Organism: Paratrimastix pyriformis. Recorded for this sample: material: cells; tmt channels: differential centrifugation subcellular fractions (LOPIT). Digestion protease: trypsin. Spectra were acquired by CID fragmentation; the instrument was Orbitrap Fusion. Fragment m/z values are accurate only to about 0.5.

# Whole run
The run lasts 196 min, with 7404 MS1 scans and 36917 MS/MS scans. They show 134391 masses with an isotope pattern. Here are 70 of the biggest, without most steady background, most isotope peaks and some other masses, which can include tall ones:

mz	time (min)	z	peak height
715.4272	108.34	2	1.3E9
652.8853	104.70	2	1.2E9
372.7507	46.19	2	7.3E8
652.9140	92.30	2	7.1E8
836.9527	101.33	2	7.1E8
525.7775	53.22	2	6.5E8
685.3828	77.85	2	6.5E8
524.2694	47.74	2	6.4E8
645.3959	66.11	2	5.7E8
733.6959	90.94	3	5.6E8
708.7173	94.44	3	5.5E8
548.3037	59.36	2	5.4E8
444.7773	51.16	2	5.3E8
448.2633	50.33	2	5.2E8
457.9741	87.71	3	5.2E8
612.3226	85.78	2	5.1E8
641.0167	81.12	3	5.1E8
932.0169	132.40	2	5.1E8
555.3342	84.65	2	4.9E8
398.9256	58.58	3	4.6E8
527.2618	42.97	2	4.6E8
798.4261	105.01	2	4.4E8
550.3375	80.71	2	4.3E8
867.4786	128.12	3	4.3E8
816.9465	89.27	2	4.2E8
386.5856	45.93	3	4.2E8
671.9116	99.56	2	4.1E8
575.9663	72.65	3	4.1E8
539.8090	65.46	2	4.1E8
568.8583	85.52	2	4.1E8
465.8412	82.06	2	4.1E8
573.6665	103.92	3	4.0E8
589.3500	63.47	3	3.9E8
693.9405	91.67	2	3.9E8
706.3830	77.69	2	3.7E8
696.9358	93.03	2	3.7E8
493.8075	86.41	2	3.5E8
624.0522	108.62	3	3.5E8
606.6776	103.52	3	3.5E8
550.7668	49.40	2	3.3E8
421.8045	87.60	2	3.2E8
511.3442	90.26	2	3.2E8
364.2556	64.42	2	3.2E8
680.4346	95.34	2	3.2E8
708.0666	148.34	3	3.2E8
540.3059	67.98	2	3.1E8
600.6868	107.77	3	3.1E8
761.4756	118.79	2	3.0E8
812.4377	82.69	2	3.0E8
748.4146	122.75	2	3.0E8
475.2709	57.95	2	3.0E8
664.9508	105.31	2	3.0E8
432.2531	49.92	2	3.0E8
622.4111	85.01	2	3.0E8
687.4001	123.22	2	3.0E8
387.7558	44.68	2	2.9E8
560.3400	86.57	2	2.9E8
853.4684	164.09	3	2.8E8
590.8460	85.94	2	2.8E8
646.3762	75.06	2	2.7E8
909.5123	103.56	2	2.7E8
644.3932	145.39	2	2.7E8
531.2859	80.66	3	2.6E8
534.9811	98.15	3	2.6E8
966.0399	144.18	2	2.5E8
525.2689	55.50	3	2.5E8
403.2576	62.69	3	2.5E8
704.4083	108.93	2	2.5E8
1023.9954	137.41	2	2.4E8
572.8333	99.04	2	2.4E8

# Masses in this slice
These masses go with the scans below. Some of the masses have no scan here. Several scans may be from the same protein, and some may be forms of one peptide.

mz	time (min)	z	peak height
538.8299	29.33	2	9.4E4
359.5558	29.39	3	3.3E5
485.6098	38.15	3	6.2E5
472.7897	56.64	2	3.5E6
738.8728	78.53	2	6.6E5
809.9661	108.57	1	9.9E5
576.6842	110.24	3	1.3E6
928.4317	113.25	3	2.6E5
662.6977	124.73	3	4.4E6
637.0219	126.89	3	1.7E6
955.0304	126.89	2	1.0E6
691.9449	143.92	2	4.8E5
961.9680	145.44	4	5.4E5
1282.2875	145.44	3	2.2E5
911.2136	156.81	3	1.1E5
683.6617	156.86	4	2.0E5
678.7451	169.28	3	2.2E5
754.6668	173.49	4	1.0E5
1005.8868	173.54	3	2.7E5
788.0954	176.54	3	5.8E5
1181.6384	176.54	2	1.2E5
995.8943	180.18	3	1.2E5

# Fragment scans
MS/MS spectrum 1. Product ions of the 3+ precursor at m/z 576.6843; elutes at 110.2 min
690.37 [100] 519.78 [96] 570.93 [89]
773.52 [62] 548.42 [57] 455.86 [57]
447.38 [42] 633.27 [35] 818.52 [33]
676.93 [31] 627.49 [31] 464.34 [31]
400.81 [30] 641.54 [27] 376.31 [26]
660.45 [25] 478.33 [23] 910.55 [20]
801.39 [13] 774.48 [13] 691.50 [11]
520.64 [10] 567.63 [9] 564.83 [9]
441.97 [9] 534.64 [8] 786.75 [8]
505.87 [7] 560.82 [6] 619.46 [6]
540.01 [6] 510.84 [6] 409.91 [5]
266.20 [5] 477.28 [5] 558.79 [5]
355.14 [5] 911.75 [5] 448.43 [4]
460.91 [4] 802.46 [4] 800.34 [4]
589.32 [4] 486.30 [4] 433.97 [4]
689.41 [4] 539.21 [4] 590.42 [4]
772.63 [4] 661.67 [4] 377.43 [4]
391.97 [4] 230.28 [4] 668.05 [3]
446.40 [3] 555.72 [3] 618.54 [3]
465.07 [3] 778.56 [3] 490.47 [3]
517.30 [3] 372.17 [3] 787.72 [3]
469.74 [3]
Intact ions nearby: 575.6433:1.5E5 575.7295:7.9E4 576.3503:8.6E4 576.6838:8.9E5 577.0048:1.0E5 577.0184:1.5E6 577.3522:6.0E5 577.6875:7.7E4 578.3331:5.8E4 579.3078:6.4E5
Peak annotations: 376.31 y1+, 377.43 y1+ iso1, 409.91 y5++, 447.38 y2+, 448.43 y2+ iso1, 455.86 b6++, 478.33 y6++, 490.47 b2+, 519.78 b7++, 534.64 y7++, 548.42 b8++, 589.32 b3+, 633.27 y3+, 641.54 b9++, 660.45 b4+, 690.37 y4+, 691.50 y4+ iso1, 773.52 b5+, 774.48 b5+ iso1, 818.52 y5+, 910.55 b6+, 911.75 b6+ iso1
ID: [TMT6plex]-FLVALHQGWAK[TMT6plex] 0.99

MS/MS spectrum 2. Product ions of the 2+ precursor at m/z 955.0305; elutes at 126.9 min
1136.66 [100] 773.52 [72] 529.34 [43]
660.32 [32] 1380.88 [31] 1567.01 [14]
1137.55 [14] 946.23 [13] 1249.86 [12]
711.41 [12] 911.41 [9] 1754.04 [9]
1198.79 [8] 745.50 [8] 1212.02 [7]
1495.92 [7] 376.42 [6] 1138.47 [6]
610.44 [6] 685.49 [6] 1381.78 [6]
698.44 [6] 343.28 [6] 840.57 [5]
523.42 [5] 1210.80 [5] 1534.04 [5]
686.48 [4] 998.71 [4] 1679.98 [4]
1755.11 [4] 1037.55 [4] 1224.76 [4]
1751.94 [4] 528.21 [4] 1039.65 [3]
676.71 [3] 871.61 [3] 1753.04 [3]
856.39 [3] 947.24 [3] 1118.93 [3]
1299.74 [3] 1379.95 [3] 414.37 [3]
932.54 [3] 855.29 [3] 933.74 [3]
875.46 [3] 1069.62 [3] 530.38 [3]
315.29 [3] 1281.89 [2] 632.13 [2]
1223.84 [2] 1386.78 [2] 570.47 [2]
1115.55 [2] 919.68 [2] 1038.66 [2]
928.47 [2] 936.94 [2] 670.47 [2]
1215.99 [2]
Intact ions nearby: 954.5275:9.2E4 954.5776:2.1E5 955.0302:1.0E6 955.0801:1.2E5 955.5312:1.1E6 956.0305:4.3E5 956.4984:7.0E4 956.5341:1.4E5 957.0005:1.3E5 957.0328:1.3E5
Peak annotations: 315.29 a1+, 343.28 b1+, 376.42 y1+, 414.37 b2+, 523.42 y2+, 529.34 b3+, 530.38 b3+ iso1, 610.44 y3+, 660.32 b4+, 711.41 y4+, 745.50 a5+, 773.52 b5+, 840.57 y5+, 911.41 y6+, 946.23 precursor-H2O++, 998.71 b7+, 1039.65 y7+, 1069.62 b8+, 1136.66 y8+, 1137.55 y8+ iso1, 1198.79 b9+, 1249.86 y9+, 1281.89 b10-H2O+, 1299.74 b10+, 1380.88 y10+, 1381.78 y10+ iso1, 1386.78 b11+, 1495.92 y11+, 1534.04 b12+, 1567.01 y12+
ID: [TMT6plex]-IADMLPQAETSFK[TMT6plex] 0.99

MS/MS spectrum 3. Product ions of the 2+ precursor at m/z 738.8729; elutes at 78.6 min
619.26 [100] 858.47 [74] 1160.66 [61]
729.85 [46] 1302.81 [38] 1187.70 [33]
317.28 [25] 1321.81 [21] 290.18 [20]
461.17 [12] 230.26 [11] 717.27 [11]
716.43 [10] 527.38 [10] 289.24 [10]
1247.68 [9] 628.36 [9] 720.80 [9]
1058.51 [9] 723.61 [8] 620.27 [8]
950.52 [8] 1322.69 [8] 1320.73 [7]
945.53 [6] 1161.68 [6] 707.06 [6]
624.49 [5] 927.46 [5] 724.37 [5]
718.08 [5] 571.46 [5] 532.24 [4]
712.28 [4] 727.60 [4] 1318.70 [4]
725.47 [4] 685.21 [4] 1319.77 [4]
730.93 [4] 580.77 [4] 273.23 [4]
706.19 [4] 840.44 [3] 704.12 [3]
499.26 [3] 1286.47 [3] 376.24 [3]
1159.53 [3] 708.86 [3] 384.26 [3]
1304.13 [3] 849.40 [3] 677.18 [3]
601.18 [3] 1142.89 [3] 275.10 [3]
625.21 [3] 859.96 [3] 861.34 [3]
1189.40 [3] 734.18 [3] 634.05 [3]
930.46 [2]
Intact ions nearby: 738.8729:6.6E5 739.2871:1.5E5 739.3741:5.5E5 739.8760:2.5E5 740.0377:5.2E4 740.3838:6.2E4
Peak annotations: 273.23 y2-NH3+, 289.24 a1+, 290.18 y2+, 317.28 b1+, 499.26 a3+, 527.38 b3+, 532.24 y4+, 619.26 y5+, 620.27 y5+ iso1, 628.36 b4+, 716.43 y6-H2O+, 717.27 y6-NH3+, 718.08 y6-NH3+ iso1, 729.85 precursor-H2O++, 840.44 b6-H2O+, 849.40 y7+, 858.47 b6+, 927.46 b7-H2O+, 945.53 b7+, 950.52 y8+, 1058.51 b8+, 1160.66 y10+, 1161.68 y10+ iso1, 1187.70 b9+, 1302.81 b10+
ID: [TMT6plex]-SPLTDDSLEDR 0.99

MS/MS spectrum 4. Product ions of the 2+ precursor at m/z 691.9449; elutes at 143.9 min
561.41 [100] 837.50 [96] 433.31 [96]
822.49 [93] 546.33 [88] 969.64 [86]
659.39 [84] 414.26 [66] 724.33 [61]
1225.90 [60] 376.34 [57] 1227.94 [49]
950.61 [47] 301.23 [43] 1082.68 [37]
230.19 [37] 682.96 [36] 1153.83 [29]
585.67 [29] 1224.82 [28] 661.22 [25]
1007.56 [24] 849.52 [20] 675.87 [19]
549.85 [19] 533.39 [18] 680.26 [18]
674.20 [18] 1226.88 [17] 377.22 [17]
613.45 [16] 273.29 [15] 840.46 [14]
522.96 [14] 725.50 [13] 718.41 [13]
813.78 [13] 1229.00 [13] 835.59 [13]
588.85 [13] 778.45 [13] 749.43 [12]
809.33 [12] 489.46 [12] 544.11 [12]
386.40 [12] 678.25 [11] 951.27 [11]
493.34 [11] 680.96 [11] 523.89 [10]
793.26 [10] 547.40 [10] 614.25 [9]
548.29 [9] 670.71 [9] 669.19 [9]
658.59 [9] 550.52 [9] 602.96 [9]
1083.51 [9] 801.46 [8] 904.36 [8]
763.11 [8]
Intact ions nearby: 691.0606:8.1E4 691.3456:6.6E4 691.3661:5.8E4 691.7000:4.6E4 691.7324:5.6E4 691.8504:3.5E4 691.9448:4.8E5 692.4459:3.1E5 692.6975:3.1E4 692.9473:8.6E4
Peak annotations: 273.29 a1+, 301.23 b1+, 376.34 y1+, 377.22 y1+ iso1, 386.40 a2+, 414.26 b2+, 433.31 y2+, 533.39 a3+, 546.33 y3+, 547.40 y3+ iso1, 561.41 b3+, 659.39 y4+, 682.96 precursor-H2O++, 724.33 b4+, 725.50 b4+ iso1, 822.49 y5+, 837.50 b5+, 950.61 b6+, 969.64 y6+, 1007.56 b7+, 1082.68 y7+, 1083.51 y7+ iso1
ID: [TMT6plex]-ALFYLLGK[TMT6plex] 0.99

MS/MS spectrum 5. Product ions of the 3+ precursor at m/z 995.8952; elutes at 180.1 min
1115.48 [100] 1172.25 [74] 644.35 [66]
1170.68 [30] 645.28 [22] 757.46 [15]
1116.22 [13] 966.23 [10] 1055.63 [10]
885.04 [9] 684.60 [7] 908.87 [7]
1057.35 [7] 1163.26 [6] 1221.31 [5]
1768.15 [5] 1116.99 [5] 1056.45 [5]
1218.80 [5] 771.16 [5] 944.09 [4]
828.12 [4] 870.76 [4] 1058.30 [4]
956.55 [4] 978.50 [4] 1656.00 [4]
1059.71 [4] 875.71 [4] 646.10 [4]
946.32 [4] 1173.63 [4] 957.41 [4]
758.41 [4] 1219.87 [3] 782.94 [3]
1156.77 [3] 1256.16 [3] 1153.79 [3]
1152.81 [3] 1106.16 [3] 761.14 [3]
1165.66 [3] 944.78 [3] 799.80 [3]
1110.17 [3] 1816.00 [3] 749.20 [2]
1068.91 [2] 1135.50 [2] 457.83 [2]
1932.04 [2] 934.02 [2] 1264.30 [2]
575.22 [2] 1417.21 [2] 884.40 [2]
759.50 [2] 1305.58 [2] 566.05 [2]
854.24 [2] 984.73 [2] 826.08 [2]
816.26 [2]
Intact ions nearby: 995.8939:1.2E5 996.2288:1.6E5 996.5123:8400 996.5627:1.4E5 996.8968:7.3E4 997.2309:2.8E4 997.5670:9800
Peak annotations: 644.35 y6+, 645.28 y6+ iso1, 684.60 b4+, 757.46 y7+, 758.41 y7+ iso1, 828.12 b13++, 884.40 b14++, 956.55 b7+, 966.23 b15++, 1055.63 y10+, 1056.45 y10+ iso1, 1106.16 b18-H2O++, 1115.48 b18++, 1170.68 b9+, 1218.80 y11+, 1219.87 y11+ iso1, 1768.15 b14+, 1816.00 y16+
ID: [TMT6plex]-IDLLNTGTLPNC[Carbamidomethyl]LLYGQLLPASLTR 0.90

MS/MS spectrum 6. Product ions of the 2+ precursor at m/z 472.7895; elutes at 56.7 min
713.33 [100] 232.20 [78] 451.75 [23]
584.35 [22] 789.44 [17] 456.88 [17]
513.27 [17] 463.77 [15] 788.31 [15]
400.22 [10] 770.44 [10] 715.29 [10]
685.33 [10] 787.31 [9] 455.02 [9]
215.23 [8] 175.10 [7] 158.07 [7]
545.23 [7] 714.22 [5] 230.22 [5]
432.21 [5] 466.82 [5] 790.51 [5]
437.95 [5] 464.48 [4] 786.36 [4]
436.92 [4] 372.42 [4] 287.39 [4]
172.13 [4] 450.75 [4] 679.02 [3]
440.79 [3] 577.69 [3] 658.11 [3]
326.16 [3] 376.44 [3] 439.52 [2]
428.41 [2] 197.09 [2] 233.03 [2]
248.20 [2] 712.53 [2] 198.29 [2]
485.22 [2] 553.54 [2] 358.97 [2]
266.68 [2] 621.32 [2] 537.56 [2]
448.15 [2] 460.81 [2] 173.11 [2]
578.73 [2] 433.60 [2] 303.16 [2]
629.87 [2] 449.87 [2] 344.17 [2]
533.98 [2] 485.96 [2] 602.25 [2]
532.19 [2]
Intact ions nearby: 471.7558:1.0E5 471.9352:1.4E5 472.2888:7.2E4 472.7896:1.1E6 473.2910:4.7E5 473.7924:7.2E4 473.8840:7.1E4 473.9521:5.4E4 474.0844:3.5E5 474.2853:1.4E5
Peak annotations: 158.07 y1-NH3+, 175.10 y1+, 232.20 y2+, 400.22 b2+, 432.21 y4+, 463.77 precursor-H2O++, 513.27 b3+, 545.23 y5+, 584.35 b4+, 713.33 b5+, 714.22 b5+ iso1, 770.44 b6+
ID: [TMT6plex]-GLIAEGR 0.85 or another sequence or form 0.15

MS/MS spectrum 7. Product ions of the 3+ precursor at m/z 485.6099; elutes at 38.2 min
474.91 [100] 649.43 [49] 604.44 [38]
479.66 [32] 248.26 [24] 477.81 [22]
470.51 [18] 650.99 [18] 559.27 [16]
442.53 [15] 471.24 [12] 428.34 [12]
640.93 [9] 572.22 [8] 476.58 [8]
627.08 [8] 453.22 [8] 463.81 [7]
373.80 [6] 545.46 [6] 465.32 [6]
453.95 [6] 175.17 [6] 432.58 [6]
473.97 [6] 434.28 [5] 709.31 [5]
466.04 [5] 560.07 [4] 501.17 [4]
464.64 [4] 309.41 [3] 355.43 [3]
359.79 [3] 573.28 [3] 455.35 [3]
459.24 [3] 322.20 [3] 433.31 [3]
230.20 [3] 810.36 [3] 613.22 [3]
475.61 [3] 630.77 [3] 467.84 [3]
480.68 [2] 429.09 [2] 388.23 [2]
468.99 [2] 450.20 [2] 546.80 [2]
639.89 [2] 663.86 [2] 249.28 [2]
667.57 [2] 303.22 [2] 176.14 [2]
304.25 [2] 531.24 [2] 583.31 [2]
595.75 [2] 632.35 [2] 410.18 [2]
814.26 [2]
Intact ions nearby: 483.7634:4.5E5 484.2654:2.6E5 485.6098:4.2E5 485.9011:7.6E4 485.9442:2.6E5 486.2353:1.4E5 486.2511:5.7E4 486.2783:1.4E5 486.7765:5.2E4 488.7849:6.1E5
Peak annotations: no assignments
ID: no peptide assigned

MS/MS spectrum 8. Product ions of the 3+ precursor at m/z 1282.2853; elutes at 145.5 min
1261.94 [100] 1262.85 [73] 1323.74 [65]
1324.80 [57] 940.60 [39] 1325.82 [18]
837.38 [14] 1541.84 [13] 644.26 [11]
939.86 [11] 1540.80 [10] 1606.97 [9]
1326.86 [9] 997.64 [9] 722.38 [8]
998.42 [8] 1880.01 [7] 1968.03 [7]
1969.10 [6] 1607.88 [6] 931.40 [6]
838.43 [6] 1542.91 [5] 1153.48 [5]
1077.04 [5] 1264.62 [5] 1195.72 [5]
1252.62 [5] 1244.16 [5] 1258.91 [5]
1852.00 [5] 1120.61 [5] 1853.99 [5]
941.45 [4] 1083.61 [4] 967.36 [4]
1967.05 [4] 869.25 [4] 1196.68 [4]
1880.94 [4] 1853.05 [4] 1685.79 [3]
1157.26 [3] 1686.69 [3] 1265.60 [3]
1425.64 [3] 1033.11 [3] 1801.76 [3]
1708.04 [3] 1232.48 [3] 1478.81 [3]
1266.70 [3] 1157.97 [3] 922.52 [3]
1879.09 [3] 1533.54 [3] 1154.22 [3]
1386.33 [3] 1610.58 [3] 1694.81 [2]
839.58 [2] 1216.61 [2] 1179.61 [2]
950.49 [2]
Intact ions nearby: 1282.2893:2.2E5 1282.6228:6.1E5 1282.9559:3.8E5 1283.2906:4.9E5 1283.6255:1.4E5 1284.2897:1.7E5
Peak annotations: 722.38 y5+, 837.38 y6+, 838.43 y6+ iso1, 939.86 y16++, 967.36 b6+, 997.64 y17++, 1195.72 b8+, 1196.68 b8+ iso1, 1261.94 y23++, 1323.74 b9+, 1324.80 b9+ iso1, 1425.64 y11+, 1540.80 y12+, 1606.97 b12+, 1607.88 b12+ iso1, 1852.00 b15+, 1853.05 b15+ iso1, 1879.09 y16+, 1967.05 b16+
ID: [TMT6plex]-QYIFADDLQPGESSADPGAIDC[Carbamidomethyl]SDLIDSTTGK[TMT6plex] 0.90

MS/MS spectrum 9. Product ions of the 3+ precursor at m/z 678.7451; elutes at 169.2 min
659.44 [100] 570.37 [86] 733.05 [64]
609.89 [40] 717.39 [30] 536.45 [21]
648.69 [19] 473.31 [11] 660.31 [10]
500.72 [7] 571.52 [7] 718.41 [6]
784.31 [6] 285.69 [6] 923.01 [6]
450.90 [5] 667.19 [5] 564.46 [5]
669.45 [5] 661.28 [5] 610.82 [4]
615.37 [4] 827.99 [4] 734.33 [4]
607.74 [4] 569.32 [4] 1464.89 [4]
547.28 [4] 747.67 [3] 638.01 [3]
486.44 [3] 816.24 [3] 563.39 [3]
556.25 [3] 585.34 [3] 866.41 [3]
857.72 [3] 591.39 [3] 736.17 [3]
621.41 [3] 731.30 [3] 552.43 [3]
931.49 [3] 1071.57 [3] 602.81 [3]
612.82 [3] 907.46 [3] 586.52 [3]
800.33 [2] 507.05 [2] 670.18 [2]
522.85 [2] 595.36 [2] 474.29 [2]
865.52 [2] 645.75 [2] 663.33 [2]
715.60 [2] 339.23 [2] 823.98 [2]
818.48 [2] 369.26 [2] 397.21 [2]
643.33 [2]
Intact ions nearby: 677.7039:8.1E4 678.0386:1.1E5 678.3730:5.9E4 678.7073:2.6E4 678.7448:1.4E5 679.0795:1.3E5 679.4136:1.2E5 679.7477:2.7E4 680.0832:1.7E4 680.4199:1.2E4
Peak annotations: 285.69 y3++, 473.31 y2+, 474.29 y2+ iso1, 536.45 b9++, 552.43 y3-H2O+, 570.37 y3+, 571.52 y3+ iso1, 602.81 y9++, 609.89 b10++, 659.44 b11++, 717.39 y4+, 718.41 y4+ iso1, 733.05 b12++, 1071.57 b9+, 1464.89 b12+
ID: [TMT6plex]-FTAALPGLAFVFPPK[TMT6plex] 0.99

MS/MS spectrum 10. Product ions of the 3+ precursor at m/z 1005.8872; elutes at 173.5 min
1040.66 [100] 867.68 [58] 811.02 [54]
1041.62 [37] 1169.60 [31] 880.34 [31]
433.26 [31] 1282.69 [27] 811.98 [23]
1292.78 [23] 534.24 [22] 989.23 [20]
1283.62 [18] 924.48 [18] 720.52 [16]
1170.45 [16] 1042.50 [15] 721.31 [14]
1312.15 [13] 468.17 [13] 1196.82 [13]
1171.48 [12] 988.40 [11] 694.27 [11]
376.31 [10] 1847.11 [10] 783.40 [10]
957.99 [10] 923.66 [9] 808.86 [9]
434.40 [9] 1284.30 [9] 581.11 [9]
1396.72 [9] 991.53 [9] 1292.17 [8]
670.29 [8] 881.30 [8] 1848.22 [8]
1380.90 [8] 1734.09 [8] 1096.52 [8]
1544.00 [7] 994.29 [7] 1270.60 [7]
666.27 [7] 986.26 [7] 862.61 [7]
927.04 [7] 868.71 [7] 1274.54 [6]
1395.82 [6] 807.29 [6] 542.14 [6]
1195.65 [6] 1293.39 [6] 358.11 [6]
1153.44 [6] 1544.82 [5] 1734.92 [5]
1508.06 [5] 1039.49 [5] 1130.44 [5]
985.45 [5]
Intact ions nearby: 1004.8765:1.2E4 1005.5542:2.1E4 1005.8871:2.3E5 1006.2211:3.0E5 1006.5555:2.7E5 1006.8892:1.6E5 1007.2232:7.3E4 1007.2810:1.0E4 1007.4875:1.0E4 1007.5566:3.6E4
Peak annotations: 358.11 b1+, 376.31 y1+, 433.26 y2+, 434.40 y2+ iso1, 534.24 y3+, 542.14 b3+, 670.29 b4+, 720.52 y4+, 783.40 b5+, 811.02 b13++, 862.61 y5-H2O+, 867.68 b14++, 880.34 y5+, 881.30 y5+ iso1, 924.48 b15++, 988.40 y14++, 991.53 y6-H2O+, 1040.66 b8+, 1041.62 b8+ iso1, 1169.60 y7+, 1170.45 y7+ iso1, 1282.69 y8+, 1283.62 y8+ iso1, 1292.17 b20++, 1395.82 y9+, 1508.06 b12+, 1734.09 b14+, 1734.92 b14+ iso1, 1847.11 b15+, 1848.22 b15+ iso1
ID: [TMT6plex]-QLAQLSGIPLEQLILC[Carbamidomethyl]EC[Carbamidomethyl]WTGK[TMT6plex] 0.99

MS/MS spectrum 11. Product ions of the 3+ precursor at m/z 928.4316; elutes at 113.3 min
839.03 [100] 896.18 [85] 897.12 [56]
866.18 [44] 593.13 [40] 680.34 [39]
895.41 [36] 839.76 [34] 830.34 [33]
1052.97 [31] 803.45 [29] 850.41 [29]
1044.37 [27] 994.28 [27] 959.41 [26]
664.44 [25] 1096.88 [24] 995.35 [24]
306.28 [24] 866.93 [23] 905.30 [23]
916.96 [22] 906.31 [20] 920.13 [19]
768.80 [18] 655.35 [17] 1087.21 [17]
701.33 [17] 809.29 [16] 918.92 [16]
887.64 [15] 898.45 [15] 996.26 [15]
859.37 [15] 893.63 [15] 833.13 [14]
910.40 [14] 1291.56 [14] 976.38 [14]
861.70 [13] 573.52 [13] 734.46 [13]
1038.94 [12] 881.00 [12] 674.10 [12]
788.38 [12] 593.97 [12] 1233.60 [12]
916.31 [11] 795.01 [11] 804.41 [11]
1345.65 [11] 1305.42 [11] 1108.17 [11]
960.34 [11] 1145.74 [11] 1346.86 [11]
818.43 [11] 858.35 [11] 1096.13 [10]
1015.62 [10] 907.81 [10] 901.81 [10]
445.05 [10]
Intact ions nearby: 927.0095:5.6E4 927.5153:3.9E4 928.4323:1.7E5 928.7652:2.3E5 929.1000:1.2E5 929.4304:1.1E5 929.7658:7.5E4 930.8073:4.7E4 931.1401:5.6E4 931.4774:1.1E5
Peak annotations: 445.05 b2+, 593.13 y5+, 593.97 y5+ iso1, 680.34 y6+, 701.33 b5+, 788.38 b6+, 803.45 b14++, 809.29 y7+, 839.03 b15++, 859.37 b7+, 866.18 y8+, 895.41 b16++, 898.45 b8-H2O+, 905.30 y9-H2O+, 916.31 b8+, 959.41 b18++, 976.38 y10-H2O+, 994.28 y10+, 1044.37 b9+, 1052.97 b20++, 1096.13 b21++, 1345.65 b12+
ID: [TMT6plex]-SQGQASAGQTSLMEALAGGESGDDMR 0.99

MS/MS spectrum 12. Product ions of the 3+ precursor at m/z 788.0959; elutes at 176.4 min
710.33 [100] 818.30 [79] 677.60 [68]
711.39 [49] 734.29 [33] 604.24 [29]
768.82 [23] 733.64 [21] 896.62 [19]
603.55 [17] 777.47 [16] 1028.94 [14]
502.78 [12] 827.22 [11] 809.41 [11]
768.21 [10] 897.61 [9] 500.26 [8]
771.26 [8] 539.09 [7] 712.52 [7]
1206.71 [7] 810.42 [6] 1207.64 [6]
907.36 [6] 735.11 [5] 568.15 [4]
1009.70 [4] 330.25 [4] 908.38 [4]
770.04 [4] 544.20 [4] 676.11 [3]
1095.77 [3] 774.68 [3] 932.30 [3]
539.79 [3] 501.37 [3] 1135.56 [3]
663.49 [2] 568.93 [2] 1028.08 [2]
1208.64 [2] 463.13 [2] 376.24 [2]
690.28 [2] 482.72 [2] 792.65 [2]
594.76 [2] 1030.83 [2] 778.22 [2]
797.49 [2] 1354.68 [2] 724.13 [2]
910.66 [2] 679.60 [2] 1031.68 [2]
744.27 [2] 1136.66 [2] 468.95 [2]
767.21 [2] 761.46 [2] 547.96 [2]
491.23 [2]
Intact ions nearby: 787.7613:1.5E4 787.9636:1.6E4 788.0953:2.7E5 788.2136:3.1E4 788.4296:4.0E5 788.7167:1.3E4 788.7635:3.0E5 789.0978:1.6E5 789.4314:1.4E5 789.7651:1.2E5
Peak annotations: 330.25 a1+, 500.26 y4+, 501.37 y4+ iso1, 502.78 b7++, 544.20 b3+, 604.24 b9++, 677.60 b10++, 710.33 y6+, 711.39 y6+ iso1, 734.29 b11++, 768.21 b12-H2O++, 809.41 y7+, 810.42 y7+ iso1, 818.30 b13-H2O++, 827.22 b13++, 896.62 y8+, 897.61 y8+ iso1, 907.36 b6+, 908.38 b6+ iso1, 932.30 b15++, 1009.70 y9+, 1135.56 b8+, 1136.66 b8+ iso1, 1206.71 b9+, 1207.64 b9+ iso1
ID: [TMT6plex]-QSVTFDPMAFLSVPLPVER 0.99

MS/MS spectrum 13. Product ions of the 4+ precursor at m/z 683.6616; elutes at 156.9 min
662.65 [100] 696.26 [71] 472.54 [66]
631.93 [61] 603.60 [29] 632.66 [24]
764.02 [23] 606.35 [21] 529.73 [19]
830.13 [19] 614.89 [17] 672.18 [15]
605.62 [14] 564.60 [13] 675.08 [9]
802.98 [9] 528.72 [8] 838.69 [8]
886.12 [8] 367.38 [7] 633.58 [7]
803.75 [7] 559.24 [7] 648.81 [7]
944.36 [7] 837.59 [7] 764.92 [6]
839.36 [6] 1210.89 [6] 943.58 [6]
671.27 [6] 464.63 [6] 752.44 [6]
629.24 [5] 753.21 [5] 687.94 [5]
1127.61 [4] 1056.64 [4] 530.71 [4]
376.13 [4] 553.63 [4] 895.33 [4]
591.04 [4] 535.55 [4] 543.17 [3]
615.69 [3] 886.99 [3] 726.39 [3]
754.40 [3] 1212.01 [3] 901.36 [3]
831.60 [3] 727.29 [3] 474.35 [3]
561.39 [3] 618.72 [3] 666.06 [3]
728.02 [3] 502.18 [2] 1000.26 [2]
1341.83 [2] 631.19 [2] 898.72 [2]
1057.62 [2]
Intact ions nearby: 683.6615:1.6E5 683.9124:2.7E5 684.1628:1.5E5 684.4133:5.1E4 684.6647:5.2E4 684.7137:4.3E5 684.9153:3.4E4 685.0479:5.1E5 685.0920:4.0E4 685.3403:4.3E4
Peak annotations: 376.13 y1+, 472.54 y4++ or b7++, 528.72 b8++, 529.73 y5++ or y10-H2O+++, 564.60 b9++, 603.60 y6++, 614.89 b10++, 631.93 y7++, 662.65 b11-H2O++, 696.26 y8++, 752.44 y9++, 764.02 b13++, 802.98 y10++, 837.59 b14++, 838.69 y11++, 1056.64 b8+, 1057.62 b8+ iso1, 1127.61 b9+, 1341.83 b11+
ID: [TMT6plex]-TLVN[Deamidated]GDLLATIQGFDPIK[TMT6plex]K[TMT6plex] 0.90

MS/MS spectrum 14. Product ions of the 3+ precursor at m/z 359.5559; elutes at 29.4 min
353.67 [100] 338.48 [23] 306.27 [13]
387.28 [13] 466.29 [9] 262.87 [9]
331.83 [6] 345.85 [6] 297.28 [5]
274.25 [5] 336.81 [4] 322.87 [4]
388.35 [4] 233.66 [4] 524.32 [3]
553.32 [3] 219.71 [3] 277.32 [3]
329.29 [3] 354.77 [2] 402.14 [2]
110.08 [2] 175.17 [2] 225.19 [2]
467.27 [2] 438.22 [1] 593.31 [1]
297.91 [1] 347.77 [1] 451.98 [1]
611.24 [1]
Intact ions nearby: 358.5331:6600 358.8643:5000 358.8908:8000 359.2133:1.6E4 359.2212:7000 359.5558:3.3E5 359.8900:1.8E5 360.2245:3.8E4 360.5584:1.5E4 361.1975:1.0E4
Peak annotations: 233.66 y4++, 306.27 b4++, 353.67 precursor-H2O+++, 466.29 y4+, 467.27 y4+ iso1
ID: [TMT6plex]-RPAGPPPR 0.99

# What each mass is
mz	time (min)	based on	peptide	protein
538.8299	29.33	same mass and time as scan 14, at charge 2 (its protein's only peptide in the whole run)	[TMT6plex]-RPAGPPPR	EGF-like domain-containing protein (A0ABQ8UZL0) (rests on one peptide)
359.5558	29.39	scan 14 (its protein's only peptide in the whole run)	[TMT6plex]-RPAGPPPR	EGF-like domain-containing protein (A0ABQ8UZL0) (rests on one peptide)
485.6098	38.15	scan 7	unknown	-
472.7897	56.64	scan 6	[TMT6plex]-GLIAEGR	Coiled-coil domain-containing protein 22 homolog (A0ABQ8UIC3)
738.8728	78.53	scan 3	[TMT6plex]-SPLTDDSLEDR	Exocyst complex component Sec8 (A0ABQ8UZY6)
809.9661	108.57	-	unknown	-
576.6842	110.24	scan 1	[TMT6plex]-FLVALHQGWAK[TMT6plex]	Coiled-coil domain-containing protein 22 homolog (A0ABQ8UIC3)
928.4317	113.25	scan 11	[TMT6plex]-SQGQASAGQTSLMEALAGGESGDDMR	Exocyst complex component Sec8 (A0ABQ8UZY6)
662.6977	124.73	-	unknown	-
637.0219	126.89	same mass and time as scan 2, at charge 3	[TMT6plex]-IADMLPQAETSFK[TMT6plex]	Coiled-coil domain-containing protein 22 homolog (A0ABQ8UIC3)
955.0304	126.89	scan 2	[TMT6plex]-IADMLPQAETSFK[TMT6plex]	Coiled-coil domain-containing protein 22 homolog (A0ABQ8UIC3)
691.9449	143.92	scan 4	[TMT6plex]-ALFYLLGK[TMT6plex]	Uncharacterized protein (A0ABQ8UGD1)
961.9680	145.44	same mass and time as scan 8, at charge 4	[TMT6plex]-QYIFADDLQPGESSADPGAIDC[Carbamidomethyl]SDLIDSTTGK[TMT6plex]	ubiquitinyl hydrolase 1 (A0ABQ8UNC9)
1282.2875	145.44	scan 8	[TMT6plex]-QYIFADDLQPGESSADPGAIDC[Carbamidomethyl]SDLIDSTTGK[TMT6plex]	ubiquitinyl hydrolase 1 (A0ABQ8UNC9)
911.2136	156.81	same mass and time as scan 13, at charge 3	[TMT6plex]-TLVN[Deamidated]GDLLATIQGFDPIK[TMT6plex]K[TMT6plex]	Uncharacterized protein (A0ABQ8UGD1)
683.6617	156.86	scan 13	[TMT6plex]-TLVN[Deamidated]GDLLATIQGFDPIK[TMT6plex]K[TMT6plex]	Uncharacterized protein (A0ABQ8UGD1)
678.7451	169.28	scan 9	[TMT6plex]-FTAALPGLAFVFPPK[TMT6plex]	LicD/FKTN/FKRP nucleotidyltransferase domain-containing protein (A0ABQ8UG19)
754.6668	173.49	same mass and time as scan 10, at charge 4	[TMT6plex]-QLAQLSGIPLEQLILC[Carbamidomethyl]EC[Carbamidomethyl]WTGK[TMT6plex]	ubiquitinyl hydrolase 1 (A0ABQ8UNC9)
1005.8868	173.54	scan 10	[TMT6plex]-QLAQLSGIPLEQLILC[Carbamidomethyl]EC[Carbamidomethyl]WTGK[TMT6plex]	ubiquitinyl hydrolase 1 (A0ABQ8UNC9)
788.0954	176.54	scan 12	[TMT6plex]-QSVTFDPMAFLSVPLPVER	ubiquitinyl hydrolase 1 (A0ABQ8UNC9)
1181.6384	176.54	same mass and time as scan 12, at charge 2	[TMT6plex]-QSVTFDPMAFLSVPLPVER	ubiquitinyl hydrolase 1 (A0ABQ8UNC9)
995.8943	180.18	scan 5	[TMT6plex]-IDLLNTGTLPNC[Carbamidomethyl]LLYGQLLPASLTR	LicD/FKTN/FKRP nucleotidyltransferase domain-containing protein (A0ABQ8UG19)

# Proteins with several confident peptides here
- Scans 1, 2 and 6: 3 peptides of Coiled-coil domain-containing protein 22 homolog (PAPYR_5025, A0ABQ8UIC3). These scans cover residues 347-359, 420-426 and 512-522 of its 583 residues.
- Scans 3 and 11: 2 peptides of Exocyst complex component Sec8 (PAPYR_999, A0ABQ8UZY6). These scans cover residues 681-706 and 885-895 of its 1409 residues.
- Scans 4 and 13: 2 peptides of Uncharacterized protein (PAPYR_6005, A0ABQ8UGD1). These scans cover residues 190-197 and 210-228 of its 327 residues.
- Scans 5 and 9: 2 peptides of LicD/FKTN/FKRP nucleotidyltransferase domain-containing protein (PAPYR_8571, A0ABQ8UG19). These scans cover residues 486-500 and 718-742 of its 798 residues.
- Scans 8, 10 and 12: 3 peptides of ubiquitinyl hydrolase 1 (PAPYR_5347, A0ABQ8UNC9). These scans cover residues 51-82, 518-536 and 572-593 of its 1055 residues.